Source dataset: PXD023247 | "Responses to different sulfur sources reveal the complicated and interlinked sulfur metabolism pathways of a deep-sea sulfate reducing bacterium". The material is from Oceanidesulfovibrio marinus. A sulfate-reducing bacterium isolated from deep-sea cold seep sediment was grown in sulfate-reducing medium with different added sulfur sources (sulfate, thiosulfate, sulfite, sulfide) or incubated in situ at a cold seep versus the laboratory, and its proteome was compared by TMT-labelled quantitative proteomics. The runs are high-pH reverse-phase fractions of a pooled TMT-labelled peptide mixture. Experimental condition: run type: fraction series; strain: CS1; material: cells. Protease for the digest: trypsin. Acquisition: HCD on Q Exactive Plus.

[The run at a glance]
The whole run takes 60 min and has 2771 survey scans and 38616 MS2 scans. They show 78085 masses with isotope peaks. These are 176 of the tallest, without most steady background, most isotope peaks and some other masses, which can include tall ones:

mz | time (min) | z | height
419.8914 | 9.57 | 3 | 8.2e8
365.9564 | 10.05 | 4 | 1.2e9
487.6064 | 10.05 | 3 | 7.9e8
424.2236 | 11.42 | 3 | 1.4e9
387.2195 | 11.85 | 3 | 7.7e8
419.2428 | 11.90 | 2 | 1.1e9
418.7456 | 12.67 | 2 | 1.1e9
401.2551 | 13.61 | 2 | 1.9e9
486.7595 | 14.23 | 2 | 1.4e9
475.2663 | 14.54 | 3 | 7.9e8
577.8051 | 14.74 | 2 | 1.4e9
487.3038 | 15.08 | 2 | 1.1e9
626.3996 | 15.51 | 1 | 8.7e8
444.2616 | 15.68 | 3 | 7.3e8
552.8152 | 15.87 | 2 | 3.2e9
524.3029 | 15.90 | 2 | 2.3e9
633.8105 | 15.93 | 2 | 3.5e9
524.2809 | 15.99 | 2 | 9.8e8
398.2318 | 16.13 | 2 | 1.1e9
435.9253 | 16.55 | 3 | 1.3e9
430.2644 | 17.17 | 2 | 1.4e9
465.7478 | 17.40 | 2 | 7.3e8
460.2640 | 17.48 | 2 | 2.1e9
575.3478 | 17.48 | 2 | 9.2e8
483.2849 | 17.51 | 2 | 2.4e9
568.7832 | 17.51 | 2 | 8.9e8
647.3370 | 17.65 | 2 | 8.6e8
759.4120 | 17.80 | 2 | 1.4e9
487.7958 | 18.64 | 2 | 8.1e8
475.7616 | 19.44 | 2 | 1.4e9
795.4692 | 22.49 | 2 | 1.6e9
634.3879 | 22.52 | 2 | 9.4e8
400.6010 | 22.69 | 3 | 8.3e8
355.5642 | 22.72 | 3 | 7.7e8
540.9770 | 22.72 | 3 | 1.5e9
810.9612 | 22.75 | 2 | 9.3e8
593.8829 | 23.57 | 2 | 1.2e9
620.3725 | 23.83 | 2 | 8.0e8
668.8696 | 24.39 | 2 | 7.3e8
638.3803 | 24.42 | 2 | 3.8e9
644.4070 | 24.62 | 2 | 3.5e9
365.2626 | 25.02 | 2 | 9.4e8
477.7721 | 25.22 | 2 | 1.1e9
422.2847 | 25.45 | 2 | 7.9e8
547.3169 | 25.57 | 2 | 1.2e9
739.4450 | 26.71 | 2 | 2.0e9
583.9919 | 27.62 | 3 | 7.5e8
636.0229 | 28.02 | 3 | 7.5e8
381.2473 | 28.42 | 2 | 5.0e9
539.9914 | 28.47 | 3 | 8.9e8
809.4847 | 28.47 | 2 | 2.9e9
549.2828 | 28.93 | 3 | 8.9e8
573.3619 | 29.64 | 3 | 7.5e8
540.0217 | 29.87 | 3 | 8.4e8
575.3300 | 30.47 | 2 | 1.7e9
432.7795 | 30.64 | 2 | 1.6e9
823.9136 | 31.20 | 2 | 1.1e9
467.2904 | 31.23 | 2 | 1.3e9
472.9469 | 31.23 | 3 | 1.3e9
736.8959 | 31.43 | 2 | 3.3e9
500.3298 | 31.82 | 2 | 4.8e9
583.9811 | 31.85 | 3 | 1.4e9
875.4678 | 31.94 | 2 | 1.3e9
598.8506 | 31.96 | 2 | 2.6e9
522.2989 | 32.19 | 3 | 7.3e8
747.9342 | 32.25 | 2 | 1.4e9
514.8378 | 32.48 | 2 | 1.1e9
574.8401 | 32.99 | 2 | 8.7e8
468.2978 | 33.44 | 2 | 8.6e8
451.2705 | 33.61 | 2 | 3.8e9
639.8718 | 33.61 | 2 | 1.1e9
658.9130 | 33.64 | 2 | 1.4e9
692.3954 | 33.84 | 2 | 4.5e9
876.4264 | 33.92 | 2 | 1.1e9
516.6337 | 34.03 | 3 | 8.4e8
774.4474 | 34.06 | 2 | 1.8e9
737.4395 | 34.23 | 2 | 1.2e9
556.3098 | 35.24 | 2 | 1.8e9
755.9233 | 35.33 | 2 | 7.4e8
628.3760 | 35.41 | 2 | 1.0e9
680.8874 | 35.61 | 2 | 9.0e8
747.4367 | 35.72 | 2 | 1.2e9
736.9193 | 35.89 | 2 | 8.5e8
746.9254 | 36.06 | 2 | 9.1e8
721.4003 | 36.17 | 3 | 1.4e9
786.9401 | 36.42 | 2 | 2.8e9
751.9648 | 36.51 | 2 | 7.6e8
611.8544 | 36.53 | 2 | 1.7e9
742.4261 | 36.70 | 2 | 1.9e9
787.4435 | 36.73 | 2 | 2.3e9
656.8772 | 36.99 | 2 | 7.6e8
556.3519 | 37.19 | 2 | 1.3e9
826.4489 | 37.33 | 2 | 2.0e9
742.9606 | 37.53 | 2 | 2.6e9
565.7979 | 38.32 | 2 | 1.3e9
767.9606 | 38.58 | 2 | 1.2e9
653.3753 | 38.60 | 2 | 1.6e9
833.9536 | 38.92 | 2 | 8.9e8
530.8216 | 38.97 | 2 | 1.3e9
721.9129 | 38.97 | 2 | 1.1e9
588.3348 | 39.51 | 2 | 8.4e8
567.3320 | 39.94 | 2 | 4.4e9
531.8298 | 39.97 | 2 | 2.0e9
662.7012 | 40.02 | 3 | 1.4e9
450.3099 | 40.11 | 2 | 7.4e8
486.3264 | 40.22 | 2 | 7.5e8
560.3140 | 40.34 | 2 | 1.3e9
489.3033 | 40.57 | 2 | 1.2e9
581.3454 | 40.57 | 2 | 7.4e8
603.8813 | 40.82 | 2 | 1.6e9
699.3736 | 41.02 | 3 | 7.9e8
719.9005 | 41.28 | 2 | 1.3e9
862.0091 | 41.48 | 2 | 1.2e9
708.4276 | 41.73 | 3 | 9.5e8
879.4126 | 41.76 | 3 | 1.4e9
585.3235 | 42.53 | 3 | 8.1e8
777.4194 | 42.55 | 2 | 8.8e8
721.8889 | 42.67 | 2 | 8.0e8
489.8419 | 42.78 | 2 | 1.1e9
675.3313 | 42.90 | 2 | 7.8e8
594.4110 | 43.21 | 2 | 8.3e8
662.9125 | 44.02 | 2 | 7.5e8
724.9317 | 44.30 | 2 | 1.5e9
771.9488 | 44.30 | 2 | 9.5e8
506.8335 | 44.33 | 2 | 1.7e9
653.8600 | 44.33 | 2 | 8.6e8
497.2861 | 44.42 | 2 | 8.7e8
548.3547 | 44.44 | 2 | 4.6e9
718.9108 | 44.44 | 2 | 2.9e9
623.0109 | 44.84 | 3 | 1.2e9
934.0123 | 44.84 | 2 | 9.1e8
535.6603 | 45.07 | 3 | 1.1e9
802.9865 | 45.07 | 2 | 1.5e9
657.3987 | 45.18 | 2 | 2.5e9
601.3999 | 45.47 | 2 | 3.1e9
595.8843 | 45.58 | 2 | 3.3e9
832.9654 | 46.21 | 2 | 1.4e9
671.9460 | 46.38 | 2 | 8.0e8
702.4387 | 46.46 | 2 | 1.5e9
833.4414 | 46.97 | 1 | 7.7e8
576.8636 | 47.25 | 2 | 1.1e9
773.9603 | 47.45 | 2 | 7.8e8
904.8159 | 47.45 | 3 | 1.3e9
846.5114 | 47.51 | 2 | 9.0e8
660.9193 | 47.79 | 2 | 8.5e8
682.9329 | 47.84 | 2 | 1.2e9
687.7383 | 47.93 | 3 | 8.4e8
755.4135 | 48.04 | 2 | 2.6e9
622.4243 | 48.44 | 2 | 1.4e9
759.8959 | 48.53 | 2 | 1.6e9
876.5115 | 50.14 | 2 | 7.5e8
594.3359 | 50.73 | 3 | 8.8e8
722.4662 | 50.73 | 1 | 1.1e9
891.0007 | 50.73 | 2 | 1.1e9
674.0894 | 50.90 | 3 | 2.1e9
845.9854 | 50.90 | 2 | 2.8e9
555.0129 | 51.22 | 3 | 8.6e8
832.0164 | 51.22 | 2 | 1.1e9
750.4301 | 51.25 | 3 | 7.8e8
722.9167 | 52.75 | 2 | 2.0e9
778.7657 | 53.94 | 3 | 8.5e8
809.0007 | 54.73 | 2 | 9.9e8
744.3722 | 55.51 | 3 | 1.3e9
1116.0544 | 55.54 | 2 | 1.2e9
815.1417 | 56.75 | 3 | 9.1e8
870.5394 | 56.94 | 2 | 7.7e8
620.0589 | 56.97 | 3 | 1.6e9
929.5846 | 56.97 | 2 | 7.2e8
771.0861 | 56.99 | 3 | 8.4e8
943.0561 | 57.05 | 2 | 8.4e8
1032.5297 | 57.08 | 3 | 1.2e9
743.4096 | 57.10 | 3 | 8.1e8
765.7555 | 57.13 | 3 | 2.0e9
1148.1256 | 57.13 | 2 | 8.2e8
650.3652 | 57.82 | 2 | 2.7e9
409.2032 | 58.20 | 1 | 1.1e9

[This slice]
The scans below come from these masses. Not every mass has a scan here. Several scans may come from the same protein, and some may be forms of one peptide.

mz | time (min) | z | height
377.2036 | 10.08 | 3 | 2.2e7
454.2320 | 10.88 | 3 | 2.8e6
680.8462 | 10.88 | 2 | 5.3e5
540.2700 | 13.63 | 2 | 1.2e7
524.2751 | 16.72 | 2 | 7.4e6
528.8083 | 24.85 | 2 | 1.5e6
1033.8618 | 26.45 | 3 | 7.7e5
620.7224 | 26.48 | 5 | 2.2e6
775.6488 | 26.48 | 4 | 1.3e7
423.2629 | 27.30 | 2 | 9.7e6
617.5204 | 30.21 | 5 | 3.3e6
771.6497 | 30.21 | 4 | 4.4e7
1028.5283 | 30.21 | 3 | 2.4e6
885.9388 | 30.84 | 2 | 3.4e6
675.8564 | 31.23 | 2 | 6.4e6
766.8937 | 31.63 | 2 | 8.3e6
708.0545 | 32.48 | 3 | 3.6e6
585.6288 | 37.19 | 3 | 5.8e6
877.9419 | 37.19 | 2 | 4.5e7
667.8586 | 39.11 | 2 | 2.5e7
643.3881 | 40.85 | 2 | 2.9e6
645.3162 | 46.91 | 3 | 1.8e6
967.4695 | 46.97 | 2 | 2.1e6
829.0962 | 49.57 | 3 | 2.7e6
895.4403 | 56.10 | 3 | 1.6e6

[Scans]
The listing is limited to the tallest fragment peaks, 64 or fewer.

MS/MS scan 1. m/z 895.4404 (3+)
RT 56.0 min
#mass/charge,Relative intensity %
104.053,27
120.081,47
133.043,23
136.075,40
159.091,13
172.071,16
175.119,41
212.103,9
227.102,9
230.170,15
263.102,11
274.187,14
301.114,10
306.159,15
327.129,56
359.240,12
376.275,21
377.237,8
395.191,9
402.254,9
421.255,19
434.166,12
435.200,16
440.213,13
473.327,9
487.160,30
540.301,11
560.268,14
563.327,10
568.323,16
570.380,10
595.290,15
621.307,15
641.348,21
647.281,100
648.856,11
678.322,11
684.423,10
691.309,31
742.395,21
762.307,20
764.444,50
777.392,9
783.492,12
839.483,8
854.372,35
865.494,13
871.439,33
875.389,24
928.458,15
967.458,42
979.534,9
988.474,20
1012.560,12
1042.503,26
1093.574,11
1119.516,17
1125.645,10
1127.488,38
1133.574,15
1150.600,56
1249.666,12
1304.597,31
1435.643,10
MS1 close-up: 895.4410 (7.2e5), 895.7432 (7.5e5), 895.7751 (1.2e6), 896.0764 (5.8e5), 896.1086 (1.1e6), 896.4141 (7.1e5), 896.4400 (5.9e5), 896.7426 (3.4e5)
Rank 1: [TMT6plex]-FYTTEGNFDMVGNNTPVFFVR (99%)
Source protein: Catalase (E8L03_01040, A0ABX6NAH3)
Ion assignments:
175.12  y1
274.19  y2
421.26  y3
568.32  y4
764.44  y6
865.49  y7
979.53  y8
1093.57  y9
1150.60  y10
1249.67  y11
377.24  b1
540.30  b2
641.35  b3
742.40  b4
871.44  b5
928.46  b6
1042.50  b7
1304.60  b9
1435.64  b10
1133.57  y10-NH3
172.07  internal GN
263.10  internal FD
301.11  internal EGN
434.17  internal GNFD
104.05  imm(M)
120.08  imm(F)
136.08  imm(Y)
230.17  tag ion
Another precursor seems to contribute: [TMT6plex]-TAC[Carbamidomethyl]MYIC[Carbamidomethyl]PNDLMILDPDEMR (3+), giving y2 306.16, b2 402.25, y3 435.20, y5 647.28, y6 762.31, y7 875.39, y8 988.47, y9 1119.52

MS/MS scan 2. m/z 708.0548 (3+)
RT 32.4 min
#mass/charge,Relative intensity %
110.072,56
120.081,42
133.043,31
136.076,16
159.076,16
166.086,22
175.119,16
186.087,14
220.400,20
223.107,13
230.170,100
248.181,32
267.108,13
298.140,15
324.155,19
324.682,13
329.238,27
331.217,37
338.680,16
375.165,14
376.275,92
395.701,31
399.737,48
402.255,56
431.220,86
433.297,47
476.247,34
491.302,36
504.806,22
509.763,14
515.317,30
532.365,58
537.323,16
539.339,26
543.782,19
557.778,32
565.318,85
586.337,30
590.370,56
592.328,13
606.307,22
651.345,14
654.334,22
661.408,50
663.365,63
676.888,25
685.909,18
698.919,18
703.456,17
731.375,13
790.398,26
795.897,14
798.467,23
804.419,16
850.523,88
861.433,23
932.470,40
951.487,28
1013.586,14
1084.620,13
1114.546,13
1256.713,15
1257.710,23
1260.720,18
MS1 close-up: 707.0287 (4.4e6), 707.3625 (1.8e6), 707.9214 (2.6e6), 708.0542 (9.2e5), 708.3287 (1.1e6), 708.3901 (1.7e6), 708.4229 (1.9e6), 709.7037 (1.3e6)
Rank 1: [TMT6plex]-VWPHSDYPLHEVGK[TMT6plex] (99%)
Source protein: Catalase (E8L03_01040, A0ABX6NAH3)
Ion assignments:
376.28  y1
433.30  y2
532.37  y3
661.41  y4
798.47  y5
399.74  y5++
504.81  y7++
586.34  y8++
804.42  y12++
329.24  b1
515.32  b2
951.49  b6
476.25  b6++
1114.55  b7
557.78  b7++
606.31  b8++
731.38  b10++
795.90  b11++
110.07  imm(H)
136.08  imm(Y)
230.17  tag ion
Another precursor seems to contribute: [TMT6plex]-TAYPTIYK[TMT6plex] (2+), giving b2 402.26, y2 539.34, b3 565.32, y5 850.52, y6 1013.59, y7 1084.62

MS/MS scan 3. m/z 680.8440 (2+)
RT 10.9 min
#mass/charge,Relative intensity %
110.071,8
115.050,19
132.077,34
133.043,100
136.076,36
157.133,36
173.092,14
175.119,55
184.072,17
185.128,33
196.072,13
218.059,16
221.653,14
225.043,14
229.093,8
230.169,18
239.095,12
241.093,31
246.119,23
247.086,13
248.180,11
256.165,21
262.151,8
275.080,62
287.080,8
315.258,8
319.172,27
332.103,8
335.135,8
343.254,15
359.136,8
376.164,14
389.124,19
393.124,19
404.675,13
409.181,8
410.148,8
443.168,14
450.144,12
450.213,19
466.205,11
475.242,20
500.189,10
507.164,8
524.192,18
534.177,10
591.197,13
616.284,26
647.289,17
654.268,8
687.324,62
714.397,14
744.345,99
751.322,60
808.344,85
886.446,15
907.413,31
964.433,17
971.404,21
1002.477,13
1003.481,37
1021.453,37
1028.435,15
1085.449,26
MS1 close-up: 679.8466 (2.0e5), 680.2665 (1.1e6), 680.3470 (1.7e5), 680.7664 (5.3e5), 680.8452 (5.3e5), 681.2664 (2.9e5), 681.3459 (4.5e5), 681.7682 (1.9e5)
Rank 1: [TMT6plex]-IAGQDGDYHR (90%)
Source protein: Catalase (E8L03_01040, A0ABX6NAH3)
Ion assignments:
175.12  y1
475.24  y3
647.29  y5
343.25  b1
714.40  b5
886.45  b7
315.26  a1
110.07  imm(H)
136.08  imm(Y)
230.17  tag ion

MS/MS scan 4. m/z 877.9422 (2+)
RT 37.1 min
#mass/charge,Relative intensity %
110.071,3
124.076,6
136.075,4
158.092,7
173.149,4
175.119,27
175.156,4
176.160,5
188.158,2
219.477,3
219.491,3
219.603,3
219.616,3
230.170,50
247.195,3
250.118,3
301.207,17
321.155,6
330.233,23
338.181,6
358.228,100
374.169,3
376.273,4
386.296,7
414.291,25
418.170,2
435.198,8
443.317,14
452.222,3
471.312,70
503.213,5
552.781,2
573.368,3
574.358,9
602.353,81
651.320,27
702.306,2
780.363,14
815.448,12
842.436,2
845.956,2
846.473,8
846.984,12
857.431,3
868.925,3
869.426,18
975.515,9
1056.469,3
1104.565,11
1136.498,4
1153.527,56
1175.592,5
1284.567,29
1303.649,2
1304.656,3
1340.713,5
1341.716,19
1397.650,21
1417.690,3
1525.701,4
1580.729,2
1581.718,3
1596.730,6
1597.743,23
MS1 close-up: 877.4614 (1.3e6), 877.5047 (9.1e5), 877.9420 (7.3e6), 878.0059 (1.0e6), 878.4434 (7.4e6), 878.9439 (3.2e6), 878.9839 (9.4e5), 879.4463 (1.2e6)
Rank 1: [TMT6plex]-QIMPFEEAQNYR (99%)
Source protein: Catalase (E8L03_01040, A0ABX6NAH3)
Ion assignments:
175.12  y1
338.18  y2
452.22  y3
651.32  y5
780.36  y6
1056.47  y8
1153.53  y9
1284.57  y10
1397.65  y11
358.23  b1
471.31  b2
602.35  b3
846.47  b5
975.52  b6
1104.57  b7
1175.59  b8
1303.65  b9
1417.69  b10
158.09  y1-NH3
321.16  y2-NH3
435.20  y3-NH3
1136.50  y9-NH3
330.23  a1
443.32  a2
574.36  a3
869.43  precursor-NH3++
374.17  internal PFE
503.21  internal PFEE
702.31  internal PFEEAQ
136.08  imm(Y)
230.17  tag ion
1304.66  b9 M+1

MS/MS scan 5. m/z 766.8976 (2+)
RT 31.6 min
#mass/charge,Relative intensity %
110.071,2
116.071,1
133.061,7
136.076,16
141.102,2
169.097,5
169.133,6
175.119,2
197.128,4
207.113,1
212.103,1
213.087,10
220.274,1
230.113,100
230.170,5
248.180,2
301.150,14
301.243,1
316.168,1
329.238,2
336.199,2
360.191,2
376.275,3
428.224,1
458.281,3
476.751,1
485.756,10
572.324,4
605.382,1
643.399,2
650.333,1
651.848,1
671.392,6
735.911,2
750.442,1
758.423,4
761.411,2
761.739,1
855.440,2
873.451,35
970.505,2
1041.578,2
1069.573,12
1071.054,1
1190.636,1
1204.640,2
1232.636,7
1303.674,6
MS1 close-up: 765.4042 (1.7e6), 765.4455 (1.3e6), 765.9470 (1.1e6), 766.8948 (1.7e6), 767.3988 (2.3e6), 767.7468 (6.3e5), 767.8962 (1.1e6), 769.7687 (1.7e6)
Rank 1: [TMT6plex]-VENVSDPVYAPN (99%)
Source protein: Catalase (E8L03_01040, A0ABX6NAH3)
Ion assignments:
133.06  y1
230.11  y2
301.15  y3
329.24  b1
458.28  b2
572.32  b3
671.39  b4
758.42  b5
873.45  b6
970.51  b7
1069.57  b8
1232.64  b9
1303.67  b10
212.10  y2-H2O
213.09  y2-NH3
855.44  b6-H2O
301.24  a1
643.40  a4
1041.58  a8
1204.64  a9
141.10  internal AP-CO
169.10  internal AP
169.13  internal PV-CO
197.13  internal PV
360.19  internal PVY
136.08  imm(Y)
230.17  tag ion

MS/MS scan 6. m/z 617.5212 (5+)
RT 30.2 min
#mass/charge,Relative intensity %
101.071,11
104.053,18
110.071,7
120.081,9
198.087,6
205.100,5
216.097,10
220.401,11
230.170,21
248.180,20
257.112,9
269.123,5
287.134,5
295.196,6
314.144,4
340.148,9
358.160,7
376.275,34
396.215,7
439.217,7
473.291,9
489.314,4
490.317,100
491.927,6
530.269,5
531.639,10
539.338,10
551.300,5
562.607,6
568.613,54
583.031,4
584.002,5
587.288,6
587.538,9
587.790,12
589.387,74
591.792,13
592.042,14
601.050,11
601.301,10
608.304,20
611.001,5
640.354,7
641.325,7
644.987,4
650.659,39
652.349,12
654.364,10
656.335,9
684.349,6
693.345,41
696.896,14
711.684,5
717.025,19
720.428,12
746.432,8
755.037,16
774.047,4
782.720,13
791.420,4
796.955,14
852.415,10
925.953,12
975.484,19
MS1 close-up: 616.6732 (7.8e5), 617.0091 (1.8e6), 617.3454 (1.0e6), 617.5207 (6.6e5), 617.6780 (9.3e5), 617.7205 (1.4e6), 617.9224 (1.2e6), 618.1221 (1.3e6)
Rank 1: [TMT6plex]-SAYTPHK[TMT6plex]DDDDFVQANTMVNK[TMT6plex] (99%)
Source protein: Catalase (E8L03_01040, A0ABX6NAH3)
Ion assignments:
376.28  y1
490.32  y2
589.39  y3
295.20  y3++
720.43  y4
551.30  b3
652.35  b4
491.93  b9+++
530.27  b10+++
852.42  b11++
568.61  b11+++
925.95  b12++
975.48  b13++
650.66  b13+++
693.35  b14+++
717.03  b15+++
755.04  b16+++
473.29  y2-NH3
198.09  internal NT-H2O
216.10  internal NT
269.12  internal ANT-H2O
287.13  internal ANT
314.14  internal QAN
101.07  imm(Q)
104.05  imm(M)
110.07  imm(H)
120.08  imm(F)
230.17  tag ion

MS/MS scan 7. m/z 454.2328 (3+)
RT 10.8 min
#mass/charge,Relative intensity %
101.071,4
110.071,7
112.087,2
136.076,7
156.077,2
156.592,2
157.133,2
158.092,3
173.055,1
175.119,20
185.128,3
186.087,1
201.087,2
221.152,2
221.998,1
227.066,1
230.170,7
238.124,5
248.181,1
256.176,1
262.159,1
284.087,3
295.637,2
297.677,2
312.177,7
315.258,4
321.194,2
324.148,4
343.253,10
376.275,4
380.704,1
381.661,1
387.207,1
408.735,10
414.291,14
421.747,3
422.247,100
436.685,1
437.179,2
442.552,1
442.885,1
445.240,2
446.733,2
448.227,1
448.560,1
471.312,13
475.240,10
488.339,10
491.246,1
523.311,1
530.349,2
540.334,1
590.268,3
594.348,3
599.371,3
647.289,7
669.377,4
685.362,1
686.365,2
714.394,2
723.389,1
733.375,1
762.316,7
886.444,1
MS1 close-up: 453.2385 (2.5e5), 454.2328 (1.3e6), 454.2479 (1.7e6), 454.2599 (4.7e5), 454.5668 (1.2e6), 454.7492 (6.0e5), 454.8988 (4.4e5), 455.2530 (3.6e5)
The same neutral mass as scan 3, in a different charge state and at about the same time. The peaks in common include that scan's b1, b5, b7, y1, y3 and y5.
Rank 1: [TMT6plex]-IAGQDGDYHR (99%)
Source protein: Catalase (E8L03_01040, A0ABX6NAH3)
Ion assignments:
175.12  y1
312.18  y2
156.59  y2++
475.24  y3
238.12  y3++
590.27  y4
295.64  y4++
647.29  y5
324.15  y5++
762.32  y6
381.66  y6++
343.25  b1
414.29  b2
471.31  b3
599.37  b4
714.39  b5
886.44  b7
158.09  y1-NH3
436.69  y7-H2O++
437.18  y7-NH3++
315.26  a1
448.23  precursor-H2O+++
448.56  precursor-NH3+++
173.06  internal DG
186.09  internal GQ
101.07  imm(Q)
110.07  imm(H)
112.09  imm(R-NH3)
136.08  imm(Y)
230.17  tag ion

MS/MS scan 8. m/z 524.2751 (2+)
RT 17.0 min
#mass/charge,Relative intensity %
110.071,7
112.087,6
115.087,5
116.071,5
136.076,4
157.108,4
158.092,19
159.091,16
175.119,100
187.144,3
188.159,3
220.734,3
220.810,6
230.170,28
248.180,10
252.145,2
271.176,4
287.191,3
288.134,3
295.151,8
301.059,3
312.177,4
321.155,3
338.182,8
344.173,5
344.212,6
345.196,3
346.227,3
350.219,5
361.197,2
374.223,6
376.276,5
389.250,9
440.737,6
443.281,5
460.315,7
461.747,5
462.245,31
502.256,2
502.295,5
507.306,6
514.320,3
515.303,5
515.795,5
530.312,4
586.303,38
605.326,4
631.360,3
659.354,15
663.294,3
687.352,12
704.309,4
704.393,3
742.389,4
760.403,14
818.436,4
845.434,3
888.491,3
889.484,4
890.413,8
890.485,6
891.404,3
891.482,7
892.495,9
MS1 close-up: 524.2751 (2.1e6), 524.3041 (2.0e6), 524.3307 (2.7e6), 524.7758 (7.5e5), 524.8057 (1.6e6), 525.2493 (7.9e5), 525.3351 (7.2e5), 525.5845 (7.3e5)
Rank 1: [TMT6plex]-GSPDTWR (90%)
Source protein: Catalase (E8L03_01040, A0ABX6NAH3)
Ion assignments:
175.12  y1
361.20  y2
462.25  y3
287.19  b1
374.22  b2
586.30  b4
687.35  b5
157.11  y1-H2O
158.09  y1-NH3
344.17  y2-NH3
346.23  a2
443.28  a3
659.35  a5
288.13  internal TW
112.09  imm(R-NH3)
159.09  imm(W)
230.17  tag ion

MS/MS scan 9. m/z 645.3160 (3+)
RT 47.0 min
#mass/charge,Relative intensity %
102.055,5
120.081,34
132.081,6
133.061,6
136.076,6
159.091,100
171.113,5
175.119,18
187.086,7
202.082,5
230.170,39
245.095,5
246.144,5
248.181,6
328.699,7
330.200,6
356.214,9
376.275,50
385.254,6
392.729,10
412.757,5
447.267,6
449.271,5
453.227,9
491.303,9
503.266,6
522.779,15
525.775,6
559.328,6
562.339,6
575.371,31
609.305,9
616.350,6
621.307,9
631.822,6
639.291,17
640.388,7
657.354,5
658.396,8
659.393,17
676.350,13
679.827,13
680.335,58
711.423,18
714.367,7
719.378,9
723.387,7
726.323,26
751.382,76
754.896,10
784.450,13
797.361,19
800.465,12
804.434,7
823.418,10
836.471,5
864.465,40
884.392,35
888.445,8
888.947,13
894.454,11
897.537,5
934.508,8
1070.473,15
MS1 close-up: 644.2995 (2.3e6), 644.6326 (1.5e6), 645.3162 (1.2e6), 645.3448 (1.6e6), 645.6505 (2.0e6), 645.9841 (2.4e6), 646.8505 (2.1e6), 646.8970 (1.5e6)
Rank 1: [TMT6plex]-YSEAAIWSASGEFMR (99%)
Source protein: Catalase (E8L03_01040, A0ABX6NAH3)
Ion assignments:
175.12  y1
453.23  y3
639.29  y5
726.32  y6
797.36  y7
884.39  y8
1070.47  y9
609.31  b3
751.38  b5
864.47  b6
723.39  a5
836.47  a6
102.06  imm(E)
120.08  imm(F)
136.08  imm(Y)
159.09  imm(W)
230.17  tag ion

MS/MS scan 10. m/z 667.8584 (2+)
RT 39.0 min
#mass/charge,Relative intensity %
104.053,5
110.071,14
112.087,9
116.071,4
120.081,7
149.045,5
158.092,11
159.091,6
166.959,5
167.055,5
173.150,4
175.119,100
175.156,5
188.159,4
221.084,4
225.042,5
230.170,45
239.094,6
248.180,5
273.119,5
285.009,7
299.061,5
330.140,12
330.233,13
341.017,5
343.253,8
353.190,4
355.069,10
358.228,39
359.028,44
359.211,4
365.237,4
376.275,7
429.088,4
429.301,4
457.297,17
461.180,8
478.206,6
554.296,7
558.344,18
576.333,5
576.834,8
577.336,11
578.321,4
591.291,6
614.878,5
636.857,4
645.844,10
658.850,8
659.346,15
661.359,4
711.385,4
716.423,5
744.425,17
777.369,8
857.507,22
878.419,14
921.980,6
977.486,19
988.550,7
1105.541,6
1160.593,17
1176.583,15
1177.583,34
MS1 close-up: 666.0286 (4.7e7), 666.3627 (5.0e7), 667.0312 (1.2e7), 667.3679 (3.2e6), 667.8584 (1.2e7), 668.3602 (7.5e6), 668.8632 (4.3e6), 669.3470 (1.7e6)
Rank 1: [TMT6plex]-QVTWLMGDR (99%)
Source protein: Catalase (E8L03_01040, A0ABX6NAH3)
Ion assignments:
175.12  y1
478.21  y4
591.29  y5
777.37  y6
878.42  y7
977.49  y8
358.23  b1
457.30  b2
558.34  b3
744.43  b4
857.51  b5
988.55  b6
1160.59  b8
158.09  y1-NH3
273.12  y2-NH3
330.14  y3-NH3
461.18  y4-NH3
330.23  a1
429.30  a2
658.85  precursor-H2O++
659.35  precursor-NH3++
104.05  imm(M)
112.09  imm(R-NH3)
159.09  imm(W)
230.17  tag ion

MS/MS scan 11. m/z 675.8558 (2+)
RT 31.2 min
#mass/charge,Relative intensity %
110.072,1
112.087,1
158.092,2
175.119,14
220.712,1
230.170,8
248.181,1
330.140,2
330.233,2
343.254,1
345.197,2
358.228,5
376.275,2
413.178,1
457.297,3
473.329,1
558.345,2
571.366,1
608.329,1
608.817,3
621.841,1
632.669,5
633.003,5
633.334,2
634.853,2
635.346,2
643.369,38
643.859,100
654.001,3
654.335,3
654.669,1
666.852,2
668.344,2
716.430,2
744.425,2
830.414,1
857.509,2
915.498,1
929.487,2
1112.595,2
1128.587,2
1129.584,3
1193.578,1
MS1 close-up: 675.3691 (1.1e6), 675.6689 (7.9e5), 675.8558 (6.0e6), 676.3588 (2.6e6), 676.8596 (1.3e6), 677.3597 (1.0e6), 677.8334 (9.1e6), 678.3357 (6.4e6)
Relative to scan 10, the neutral mass is about 15.99 Da heavier. Shared peaks include that scan's b1, b2, b3, b4, b5 and y1.
Rank 1: [TMT6plex]-QVTWLM[Oxidation]GDR (90%)
Source protein: Catalase (E8L03_01040, A0ABX6NAH3)
Ion assignments:
175.12  y1
358.23  b1
457.30  b2
558.35  b3
744.43  b4
857.51  b5
158.09  y1-NH3
330.14  y3-NH3
830.41  y7-CH4SO
929.49  y8-CH4SO
1112.60  b8-CH4SO
330.23  a1
716.43  a4
643.86  precursor-CH4SO++
666.85  precursor-H2O++
112.09  imm(R-NH3)
230.17  tag ion

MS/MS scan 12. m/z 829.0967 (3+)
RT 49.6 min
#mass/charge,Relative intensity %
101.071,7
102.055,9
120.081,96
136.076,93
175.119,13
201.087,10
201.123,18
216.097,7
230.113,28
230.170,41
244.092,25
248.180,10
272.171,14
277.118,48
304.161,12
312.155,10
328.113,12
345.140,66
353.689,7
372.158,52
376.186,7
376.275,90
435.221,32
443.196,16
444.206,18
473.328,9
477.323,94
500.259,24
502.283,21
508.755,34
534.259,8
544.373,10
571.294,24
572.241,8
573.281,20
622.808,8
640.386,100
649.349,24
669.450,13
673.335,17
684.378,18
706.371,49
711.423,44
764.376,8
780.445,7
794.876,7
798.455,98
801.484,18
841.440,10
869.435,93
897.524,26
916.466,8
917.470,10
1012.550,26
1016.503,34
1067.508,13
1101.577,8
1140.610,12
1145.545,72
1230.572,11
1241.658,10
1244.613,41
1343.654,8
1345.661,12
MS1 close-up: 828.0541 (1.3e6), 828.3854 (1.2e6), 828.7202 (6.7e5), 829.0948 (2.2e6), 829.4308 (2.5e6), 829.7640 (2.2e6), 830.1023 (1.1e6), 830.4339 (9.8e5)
Rank 1: [TMT6plex]-GSGAFGYFEVTQDVSAYTK[TMT6plex] (99%)
Source protein: Catalase (E8L03_01040, A0ABX6NAH3)
Ion assignments:
376.28  y1
477.32  y2
640.39  y3
711.42  y4
798.46  y5
897.52  y6
1012.55  y7
1140.61  y8
1241.66  y9
502.28  b4
649.35  b5
706.37  b6
869.44  b7
1016.50  b8
1145.55  b9
1244.61  b10
1345.66  b11
780.45  y5-H2O
841.44  a7
201.12  internal VT
216.10  internal SGA
230.11  internal TQ
244.09  internal QD
277.12  internal FE
345.14  internal TQD
376.19  internal FEV
444.21  internal VTQD
101.07  imm(Q)
102.06  imm(E)
120.08  imm(F)
136.08  imm(Y)
230.17  tag ion

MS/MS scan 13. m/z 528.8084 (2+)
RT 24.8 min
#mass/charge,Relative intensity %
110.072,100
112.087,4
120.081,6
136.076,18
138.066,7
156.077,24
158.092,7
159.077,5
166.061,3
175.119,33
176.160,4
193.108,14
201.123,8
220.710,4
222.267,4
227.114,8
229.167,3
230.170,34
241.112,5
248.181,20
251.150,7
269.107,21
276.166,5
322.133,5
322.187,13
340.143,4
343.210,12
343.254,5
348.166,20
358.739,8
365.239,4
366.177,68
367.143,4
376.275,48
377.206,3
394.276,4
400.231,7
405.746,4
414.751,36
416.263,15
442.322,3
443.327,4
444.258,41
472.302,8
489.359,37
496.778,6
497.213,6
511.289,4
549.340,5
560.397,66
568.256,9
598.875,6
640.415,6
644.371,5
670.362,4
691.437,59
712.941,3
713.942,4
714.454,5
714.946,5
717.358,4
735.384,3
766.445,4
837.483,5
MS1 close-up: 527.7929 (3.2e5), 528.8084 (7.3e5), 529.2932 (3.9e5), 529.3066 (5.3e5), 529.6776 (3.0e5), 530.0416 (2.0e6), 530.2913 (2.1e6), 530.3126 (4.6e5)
Rank 1: DLHMAIK[TMT6plex] (98%)
Source protein: Catalase (E8L03_01040, A0ABX6NAH3)
Ion assignments:
376.28  y1
489.36  y2
560.40  y3
691.44  y4
414.75  y5++
366.18  b3
497.21  b4
568.26  b5
348.17  b3-H2O
201.12  a2
241.11  internal HM-CO
251.15  internal LH
269.11  internal HM
340.14  internal HMA
110.07  imm(H)
230.17  tag ion

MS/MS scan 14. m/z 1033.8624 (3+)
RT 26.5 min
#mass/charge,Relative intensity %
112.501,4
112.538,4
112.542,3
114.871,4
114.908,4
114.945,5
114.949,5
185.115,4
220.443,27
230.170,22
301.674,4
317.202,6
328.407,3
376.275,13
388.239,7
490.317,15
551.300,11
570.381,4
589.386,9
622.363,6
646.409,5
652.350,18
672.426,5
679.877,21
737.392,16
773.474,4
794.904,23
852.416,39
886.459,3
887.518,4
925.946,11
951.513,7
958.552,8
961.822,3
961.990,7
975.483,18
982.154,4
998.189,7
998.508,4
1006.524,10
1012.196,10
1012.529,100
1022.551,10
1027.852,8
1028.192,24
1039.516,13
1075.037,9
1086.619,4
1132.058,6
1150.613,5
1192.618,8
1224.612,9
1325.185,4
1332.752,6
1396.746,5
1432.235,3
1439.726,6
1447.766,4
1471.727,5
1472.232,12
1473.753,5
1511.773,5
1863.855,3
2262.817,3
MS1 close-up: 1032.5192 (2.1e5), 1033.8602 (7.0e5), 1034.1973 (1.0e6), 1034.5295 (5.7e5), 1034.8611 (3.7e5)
Relative to scan 6, this peptide measures about 16.00 Da heavier. The peaks in common include scan 6's b3, b4, b11++, b12++, b13++, y1, y2 and y3.
Rank 1: [TMT6plex]-SAYTPHK[TMT6plex]DDDDFVQANTM[Oxidation]VNK[TMT6plex] (99%)
Source protein: Catalase (E8L03_01040, A0ABX6NAH3)
Ion assignments:
376.28  y1
490.32  y2
589.39  y3
951.51  y6
1022.55  y7
1150.61  y8
1396.75  y10
1511.77  y11
1224.61  y17++
317.20  b1
388.24  b2
551.30  b3
652.35  b4
886.46  b6
622.36  b7++
679.88  b8++
737.39  b9++
794.90  b10++
852.42  b11++
925.95  b12++
975.48  b13++
1039.52  b14++
1075.04  b15++
1132.06  b16++
672.43  y4-CH4SO
773.47  y5-CH4SO
887.52  y6-CH4SO
958.55  y7-CH4SO
1332.75  y10-CH4SO
1447.77  y11-CH4SO
1192.62  y17-CH4SO++
1012.53  precursor-CH4SO+++
1027.85  precursor-H2O+++
1028.19  precursor-NH3+++
230.17  tag ion

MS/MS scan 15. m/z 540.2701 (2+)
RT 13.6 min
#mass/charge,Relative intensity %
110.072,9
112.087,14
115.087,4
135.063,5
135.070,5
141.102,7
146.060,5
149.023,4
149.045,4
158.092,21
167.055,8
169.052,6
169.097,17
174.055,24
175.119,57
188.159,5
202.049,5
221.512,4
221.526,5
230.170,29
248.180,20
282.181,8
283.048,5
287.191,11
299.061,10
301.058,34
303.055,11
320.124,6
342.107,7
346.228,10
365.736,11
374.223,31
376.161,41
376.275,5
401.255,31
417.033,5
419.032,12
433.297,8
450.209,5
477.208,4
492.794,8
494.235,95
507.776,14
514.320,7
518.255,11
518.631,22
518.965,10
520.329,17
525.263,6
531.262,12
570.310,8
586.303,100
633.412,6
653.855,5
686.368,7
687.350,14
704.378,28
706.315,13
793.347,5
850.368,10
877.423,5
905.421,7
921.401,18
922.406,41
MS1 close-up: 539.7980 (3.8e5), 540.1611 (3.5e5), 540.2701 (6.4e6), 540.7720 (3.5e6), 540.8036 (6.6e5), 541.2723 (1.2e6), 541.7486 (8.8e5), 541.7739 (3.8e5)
Against scan 8, the neutral mass is about 31.99 Da heavier. Shared peaks include that scan's b1, b2, b4, b5 and y1. Shifted by that mass: scan 8's y3 to 494.24.
Rank 1: [TMT6plex]-GSPDTW[Dioxidation]R (90%)
Source protein: Catalase (E8L03_01040, A0ABX6NAH3)
Ion assignments:
175.12  y1
494.24  y3
706.32  y5
793.35  y6
287.19  b1
374.22  b2
586.30  b4
687.35  b5
905.42  b6
158.09  y1-NH3
376.16  y2-NH3
477.21  y3-NH3
346.23  a2
877.42  a6
531.26  precursor-H2O++
320.12  internal TW[Dioxidation]
112.09  imm(R-NH3)
230.17  tag ion

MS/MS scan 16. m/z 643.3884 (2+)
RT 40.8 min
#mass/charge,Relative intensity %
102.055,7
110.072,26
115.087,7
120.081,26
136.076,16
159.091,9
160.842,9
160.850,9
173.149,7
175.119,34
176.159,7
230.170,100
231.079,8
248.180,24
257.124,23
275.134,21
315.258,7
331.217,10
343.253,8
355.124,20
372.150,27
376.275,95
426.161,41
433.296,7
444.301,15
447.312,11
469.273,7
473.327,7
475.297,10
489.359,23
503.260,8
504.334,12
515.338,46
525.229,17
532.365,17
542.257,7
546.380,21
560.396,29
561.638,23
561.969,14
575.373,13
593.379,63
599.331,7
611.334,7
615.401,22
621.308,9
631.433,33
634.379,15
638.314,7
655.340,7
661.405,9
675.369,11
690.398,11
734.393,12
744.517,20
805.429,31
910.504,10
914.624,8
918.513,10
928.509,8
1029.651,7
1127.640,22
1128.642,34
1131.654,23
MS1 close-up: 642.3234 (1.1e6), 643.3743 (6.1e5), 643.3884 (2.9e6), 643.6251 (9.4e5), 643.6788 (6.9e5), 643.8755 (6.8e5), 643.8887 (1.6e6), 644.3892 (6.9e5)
Relative to scan 13, the neutral mass is about 229.16 Da heavier. Recurring here: scan 13's y1, y2 and y3.
Rank 1: [TMT6plex]-DLHMAIK[TMT6plex] (85%)
Source protein: Catalase (E8L03_01040, A0ABX6NAH3)
Ion assignments:
376.28  y1
489.36  y2
560.40  y3
910.50  b6
634.38  precursor-H2O++
110.07  imm(H)
230.17  tag ion

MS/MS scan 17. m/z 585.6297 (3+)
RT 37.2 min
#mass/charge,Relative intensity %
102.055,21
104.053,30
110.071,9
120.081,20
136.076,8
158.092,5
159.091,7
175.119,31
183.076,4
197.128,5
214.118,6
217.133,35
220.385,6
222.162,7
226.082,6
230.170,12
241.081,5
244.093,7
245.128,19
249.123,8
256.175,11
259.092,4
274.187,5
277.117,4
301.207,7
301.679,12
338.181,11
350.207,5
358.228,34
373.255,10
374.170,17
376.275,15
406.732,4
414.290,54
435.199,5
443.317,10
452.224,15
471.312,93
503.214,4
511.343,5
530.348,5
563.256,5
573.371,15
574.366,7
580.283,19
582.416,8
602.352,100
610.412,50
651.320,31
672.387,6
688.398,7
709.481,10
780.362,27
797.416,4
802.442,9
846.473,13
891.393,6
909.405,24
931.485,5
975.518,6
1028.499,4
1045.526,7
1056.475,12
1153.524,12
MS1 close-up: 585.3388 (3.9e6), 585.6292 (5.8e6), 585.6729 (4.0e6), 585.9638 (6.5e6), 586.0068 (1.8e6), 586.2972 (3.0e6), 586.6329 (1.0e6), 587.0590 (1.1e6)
The same neutral mass as scan 4, in a different charge state and at about the same time. Recurring here: that scan's b6, y1, y2, y3, y5, y6, y8 and y9.
Rank 1: [TMT6plex]-QIMPFEEAQNYR (99%)
Source protein: Catalase (E8L03_01040, A0ABX6NAH3)
Ion assignments:
175.12  y1
338.18  y2
452.22  y3
580.28  y4
651.32  y5
780.36  y6
909.41  y7
1056.48  y8
1153.52  y9
358.23  b1
471.31  b2
602.35  b3
846.47  b5
975.52  b6
158.09  y1-NH3
435.20  y3-NH3
563.26  y4-NH3
891.39  y7-H2O
443.32  a2
217.13  internal PF-CO
241.08  internal EE-H2O
245.13  internal PF
249.12  internal FE-CO
259.09  internal EE
277.12  internal FE
374.17  internal PFE
503.21  internal PFEE
102.06  imm(E)
104.05  imm(M)
120.08  imm(F)
136.08  imm(Y)
230.17  tag ion

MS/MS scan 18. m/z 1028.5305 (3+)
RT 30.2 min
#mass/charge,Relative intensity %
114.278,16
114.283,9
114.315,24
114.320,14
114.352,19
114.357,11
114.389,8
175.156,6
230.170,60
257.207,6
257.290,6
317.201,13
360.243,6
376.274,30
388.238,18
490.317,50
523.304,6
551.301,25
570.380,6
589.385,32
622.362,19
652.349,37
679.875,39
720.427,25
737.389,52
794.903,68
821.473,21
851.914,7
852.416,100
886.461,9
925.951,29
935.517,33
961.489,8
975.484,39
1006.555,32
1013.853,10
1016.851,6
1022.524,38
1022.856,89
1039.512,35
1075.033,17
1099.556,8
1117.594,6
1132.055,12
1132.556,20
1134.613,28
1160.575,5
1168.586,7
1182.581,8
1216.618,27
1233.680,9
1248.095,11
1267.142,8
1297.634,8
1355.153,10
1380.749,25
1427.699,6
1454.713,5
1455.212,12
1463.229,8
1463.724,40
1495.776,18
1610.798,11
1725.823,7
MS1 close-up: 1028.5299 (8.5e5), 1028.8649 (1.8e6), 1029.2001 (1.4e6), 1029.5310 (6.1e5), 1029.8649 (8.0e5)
Same neutral mass as scan 6, in a different charge state and at about the same time. Shared peaks include scan 6's b4, b11++, b12++, b13++, y1, y2, y3 and y4.
Rank 1: [TMT6plex]-SAYTPHK[TMT6plex]DDDDFVQANTMVNK[TMT6plex] (99%)
Source protein: Catalase (E8L03_01040, A0ABX6NAH3)
Ion assignments:
376.27  y1
490.32  y2
589.39  y3
720.43  y4
821.47  y5
935.52  y6
1006.56  y7
1134.61  y8
1233.68  y9
1380.75  y10
1495.78  y11
1610.80  y12
1725.82  y13
1099.56  y15++
1216.62  y17++
1267.14  y18++
317.20  b1
388.24  b2
551.30  b3
652.35  b4
886.46  b6
622.36  b7++
679.88  b8++
737.39  b9++
794.90  b10++
852.42  b11++
925.95  b12++
975.48  b13++
1039.51  b14++
1075.03  b15++
1132.06  b16++
1182.58  b17++
1248.10  b18++
1297.63  b19++
1117.59  y8-NH3
360.24  a2
523.30  a3
1022.52  precursor-H2O+++
1022.86  precursor-NH3+++
230.17  tag ion
1132.56  b16++ M+1

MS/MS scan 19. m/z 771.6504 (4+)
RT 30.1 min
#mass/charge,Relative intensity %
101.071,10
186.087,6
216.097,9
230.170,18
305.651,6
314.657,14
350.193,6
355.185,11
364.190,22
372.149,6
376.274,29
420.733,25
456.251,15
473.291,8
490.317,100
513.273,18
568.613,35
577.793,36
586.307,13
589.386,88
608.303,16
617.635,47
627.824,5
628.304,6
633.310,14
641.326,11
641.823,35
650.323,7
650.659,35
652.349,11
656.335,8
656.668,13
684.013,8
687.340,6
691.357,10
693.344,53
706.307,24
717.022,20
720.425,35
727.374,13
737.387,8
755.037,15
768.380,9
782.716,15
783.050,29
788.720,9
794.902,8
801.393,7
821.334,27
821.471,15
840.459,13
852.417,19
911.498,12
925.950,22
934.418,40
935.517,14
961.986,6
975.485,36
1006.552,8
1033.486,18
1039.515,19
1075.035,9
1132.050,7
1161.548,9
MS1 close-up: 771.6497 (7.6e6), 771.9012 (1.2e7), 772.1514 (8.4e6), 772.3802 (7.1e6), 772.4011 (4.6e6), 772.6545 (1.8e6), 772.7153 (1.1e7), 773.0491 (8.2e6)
Same neutral mass as scan 18, in a different charge state and at about the same time. Recurring here: that scan's b16++, y1, y2, y3, y4, y5, y6 and y7.
Rank 1: [TMT6plex]-SAYTPHK[TMT6plex]DDDDFVQANTMVNK[TMT6plex] (99%)
Source protein: Catalase (E8L03_01040, A0ABX6NAH3)
Ion assignments:
376.27  y1
490.32  y2
589.39  y3
720.43  y4
821.47  y5
935.52  y6
1006.55  y7
652.35  b4
737.39  b9++
794.90  b10++
852.42  b11++
568.61  b11+++
925.95  b12++
617.64  b12+++
975.49  b13++
650.66  b13+++
1039.52  b14++
693.34  b14+++
1075.04  b15++
717.02  b15+++
1132.05  b16++
755.04  b16+++
788.72  b17+++
473.29  y2-NH3
186.09  internal AN
216.10  internal NT
101.07  imm(Q)
230.17  tag ion
Another precursor seems to contribute: [TMT6plex]-C[Carbamidomethyl]HTVLANEQVIDGQC[Carbamidomethyl]WR (3+), giving b3 628.30, y5 706.31, b4 727.37, y6 821.33, b5 840.46, b6 911.50, y7 934.42, y8 1033.49, y9 1161.55

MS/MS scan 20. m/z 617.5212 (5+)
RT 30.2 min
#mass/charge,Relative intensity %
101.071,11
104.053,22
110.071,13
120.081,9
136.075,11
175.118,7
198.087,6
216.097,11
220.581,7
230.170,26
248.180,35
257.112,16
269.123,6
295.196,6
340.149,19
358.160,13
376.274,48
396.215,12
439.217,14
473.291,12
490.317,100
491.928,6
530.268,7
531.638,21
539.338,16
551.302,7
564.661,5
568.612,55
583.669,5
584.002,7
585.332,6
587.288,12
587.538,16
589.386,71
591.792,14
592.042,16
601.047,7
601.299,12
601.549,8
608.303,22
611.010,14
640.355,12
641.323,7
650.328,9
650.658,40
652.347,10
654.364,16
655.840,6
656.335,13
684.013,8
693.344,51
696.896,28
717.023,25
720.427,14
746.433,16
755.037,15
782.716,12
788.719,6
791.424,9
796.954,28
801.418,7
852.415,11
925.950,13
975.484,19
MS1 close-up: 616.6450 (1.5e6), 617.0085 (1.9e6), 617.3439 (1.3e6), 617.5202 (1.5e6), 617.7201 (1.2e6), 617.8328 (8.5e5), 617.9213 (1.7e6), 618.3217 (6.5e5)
The same precursor as scan 6 and at about the same time. Shared peaks include scan 6's b14+++, b15+++, b16+++, y1, y2, y3, y3++ and y4.
Rank 1: [TMT6plex]-SAYTPHK[TMT6plex]DDDDFVQANTMVNK[TMT6plex] (99%)
Source protein: Catalase (E8L03_01040, A0ABX6NAH3)
Ion assignments:
376.27  y1
490.32  y2
589.39  y3
295.20  y3++
720.43  y4
551.30  b3
652.35  b4
491.93  b9+++
530.27  b10+++
852.42  b11++
568.61  b11+++
925.95  b12++
975.48  b13++
650.66  b13+++
693.34  b14+++
717.02  b15+++
755.04  b16+++
788.72  b17+++
473.29  y2-NH3
198.09  internal NT-H2O
216.10  internal NT
101.07  imm(Q)
104.05  imm(M)
110.07  imm(H)
120.08  imm(F)
136.08  imm(Y)
230.17  tag ion

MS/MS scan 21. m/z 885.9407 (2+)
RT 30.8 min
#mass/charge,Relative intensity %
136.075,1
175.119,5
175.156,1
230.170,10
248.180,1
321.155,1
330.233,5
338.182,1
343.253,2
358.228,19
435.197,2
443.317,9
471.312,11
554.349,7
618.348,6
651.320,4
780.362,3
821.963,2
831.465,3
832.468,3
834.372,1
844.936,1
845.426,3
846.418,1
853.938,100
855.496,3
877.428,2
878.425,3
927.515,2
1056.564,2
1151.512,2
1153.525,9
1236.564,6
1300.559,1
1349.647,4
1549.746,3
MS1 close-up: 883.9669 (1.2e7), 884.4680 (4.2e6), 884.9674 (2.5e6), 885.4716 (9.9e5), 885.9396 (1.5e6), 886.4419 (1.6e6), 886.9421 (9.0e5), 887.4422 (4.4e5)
Compared with scan 4, the neutral mass is about 16.00 Da heavier. The peaks in common include that scan's b1, b2, y1, y2, y5, y6 and y9. Shifted by that mass: scan 4's b3 to 618.35, y10 to 1300.56.
Rank 1: [TMT6plex]-QIM[Oxidation]PFEEAQNYR (99%)
Source protein: Catalase (E8L03_01040, A0ABX6NAH3)
Ion assignments:
175.12  y1
338.18  y2
651.32  y5
780.36  y6
1153.53  y9
1300.56  y10
358.23  b1
471.31  b2
618.35  b3
321.16  y2-NH3
435.20  y3-NH3
1236.56  y10-CH4SO
1349.65  y11-CH4SO
554.35  b3-CH4SO
927.52  b6-CH4SO
330.23  a1
443.32  a2
853.94  precursor-CH4SO++
877.43  precursor-NH3++
136.08  imm(Y)
230.17  tag ion

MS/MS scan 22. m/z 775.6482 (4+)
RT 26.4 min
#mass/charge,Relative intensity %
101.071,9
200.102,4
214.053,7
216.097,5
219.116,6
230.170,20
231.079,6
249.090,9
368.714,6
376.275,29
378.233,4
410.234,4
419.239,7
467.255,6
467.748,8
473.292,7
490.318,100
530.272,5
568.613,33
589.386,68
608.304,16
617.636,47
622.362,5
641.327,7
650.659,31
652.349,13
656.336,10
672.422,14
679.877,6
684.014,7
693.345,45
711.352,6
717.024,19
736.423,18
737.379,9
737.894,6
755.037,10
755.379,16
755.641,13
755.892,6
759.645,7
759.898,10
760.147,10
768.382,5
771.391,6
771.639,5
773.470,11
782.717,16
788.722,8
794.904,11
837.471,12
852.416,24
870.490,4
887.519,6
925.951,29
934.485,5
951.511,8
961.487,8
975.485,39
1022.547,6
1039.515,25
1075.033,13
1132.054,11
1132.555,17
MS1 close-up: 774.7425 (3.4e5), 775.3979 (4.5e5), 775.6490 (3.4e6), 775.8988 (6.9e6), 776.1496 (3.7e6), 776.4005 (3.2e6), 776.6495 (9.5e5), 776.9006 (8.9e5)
The same neutral mass as scan 14, in a different charge state and at about the same time. The peaks in common include scan 14's b14++, b15++, b16++, y1, y2, y3, y6 and y7.
Rank 1: [TMT6plex]-SAYTPHK[TMT6plex]DDDDFVQANTM[Oxidation]VNK[TMT6plex] (99%)
Source protein: Catalase (E8L03_01040, A0ABX6NAH3)
Ion assignments:
376.28  y1
490.32  y2
589.39  y3
736.42  y4
368.71  y4++
837.47  y5
419.24  y5++
951.51  y6
1022.55  y7
652.35  b4
622.36  b7++
679.88  b8++
794.90  b10++
530.27  b10+++
852.42  b11++
568.61  b11+++
925.95  b12++
617.64  b12+++
975.49  b13++
650.66  b13+++
1039.52  b14++
693.35  b14+++
1075.03  b15++
717.02  b15+++
1132.05  b16++
755.04  b16+++
788.72  b17+++
473.29  y2-NH3
672.42  y4-CH4SO
773.47  y5-CH4SO
410.23  y5-H2O++
887.52  y6-CH4SO
934.49  y6-NH3
467.26  y6-H2O++
467.75  y6-NH3++
759.65  precursor-CH4SO++++
771.39  precursor-NH3++++
200.10  internal QA
216.10  internal NT
231.08  internal TM[Oxidation]-H2O
249.09  internal TM[Oxidation]
101.07  imm(Q)
230.17  tag ion
759.90  precursor-CH4SO++++ M+1
760.15  precursor-CH4SO++++ M+2
771.64  precursor-NH3++++ M+1
1132.56  b16++ M+1

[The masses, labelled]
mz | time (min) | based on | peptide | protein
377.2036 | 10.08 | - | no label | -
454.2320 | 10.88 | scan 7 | [TMT6plex]-IAGQDGDYHR | Catalase (A0ABX6NAH3)
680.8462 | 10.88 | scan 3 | [TMT6plex]-IAGQDGDYHR | Catalase (A0ABX6NAH3)
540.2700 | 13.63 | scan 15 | [TMT6plex]-GSPDTW[Dioxidation]R | Catalase (A0ABX6NAH3)
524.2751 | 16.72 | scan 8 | [TMT6plex]-GSPDTWR | Catalase (A0ABX6NAH3)
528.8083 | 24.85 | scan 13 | DLHMAIK[TMT6plex] | Catalase (A0ABX6NAH3)
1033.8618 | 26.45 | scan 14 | [TMT6plex]-SAYTPHK[TMT6plex]DDDDFVQANTM[Oxidation]VNK[TMT6plex] | Catalase (A0ABX6NAH3)
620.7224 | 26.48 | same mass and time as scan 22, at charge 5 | [TMT6plex]-SAYTPHK[TMT6plex]DDDDFVQANTM[Oxidation]VNK[TMT6plex] | Catalase (A0ABX6NAH3)
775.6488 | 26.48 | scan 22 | [TMT6plex]-SAYTPHK[TMT6plex]DDDDFVQANTM[Oxidation]VNK[TMT6plex] | Catalase (A0ABX6NAH3)
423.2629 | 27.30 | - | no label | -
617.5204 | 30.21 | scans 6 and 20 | [TMT6plex]-SAYTPHK[TMT6plex]DDDDFVQANTMVNK[TMT6plex] | Catalase (A0ABX6NAH3)
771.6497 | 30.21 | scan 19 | [TMT6plex]-SAYTPHK[TMT6plex]DDDDFVQANTMVNK[TMT6plex] | Catalase (A0ABX6NAH3)
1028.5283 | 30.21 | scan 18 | [TMT6plex]-SAYTPHK[TMT6plex]DDDDFVQANTMVNK[TMT6plex] | Catalase (A0ABX6NAH3)
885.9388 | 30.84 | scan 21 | [TMT6plex]-QIM[Oxidation]PFEEAQNYR | Catalase (A0ABX6NAH3)
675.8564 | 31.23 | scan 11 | [TMT6plex]-QVTWLM[Oxidation]GDR | Catalase (A0ABX6NAH3)
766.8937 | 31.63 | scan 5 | [TMT6plex]-VENVSDPVYAPN | Catalase (A0ABX6NAH3)
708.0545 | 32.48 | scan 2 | [TMT6plex]-VWPHSDYPLHEVGK[TMT6plex] | Catalase (A0ABX6NAH3)
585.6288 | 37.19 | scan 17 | [TMT6plex]-QIMPFEEAQNYR | Catalase (A0ABX6NAH3)
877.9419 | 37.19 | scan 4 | [TMT6plex]-QIMPFEEAQNYR | Catalase (A0ABX6NAH3)
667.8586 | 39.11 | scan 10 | [TMT6plex]-QVTWLMGDR | Catalase (A0ABX6NAH3)
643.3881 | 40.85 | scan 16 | [TMT6plex]-DLHMAIK[TMT6plex] | Catalase (A0ABX6NAH3)
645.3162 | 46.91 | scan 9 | [TMT6plex]-YSEAAIWSASGEFMR | Catalase (A0ABX6NAH3)
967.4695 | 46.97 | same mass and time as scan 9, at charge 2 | [TMT6plex]-YSEAAIWSASGEFMR | Catalase (A0ABX6NAH3)
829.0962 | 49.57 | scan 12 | [TMT6plex]-GSGAFGYFEVTQDVSAYTK[TMT6plex] | Catalase (A0ABX6NAH3)
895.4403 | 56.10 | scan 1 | [TMT6plex]-FYTTEGNFDMVGNNTPVFFVR | Catalase (A0ABX6NAH3)

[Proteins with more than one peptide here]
- Scans 1, 2, 3, 4, 5, 6, 7, 8, 9, 10, 11, 12, 13, 14, 15, 16, 17, 18, 19, 20, 21 and 22: 11 peptides of Catalase (E8L03_01040, A0ABX6NAH3). These scans cover residues 59-77, 101-107, 116-136, 175-183, 233-242, 244-250, 262-273, 282-295, 373-384 and 396-431 of its 483 residues.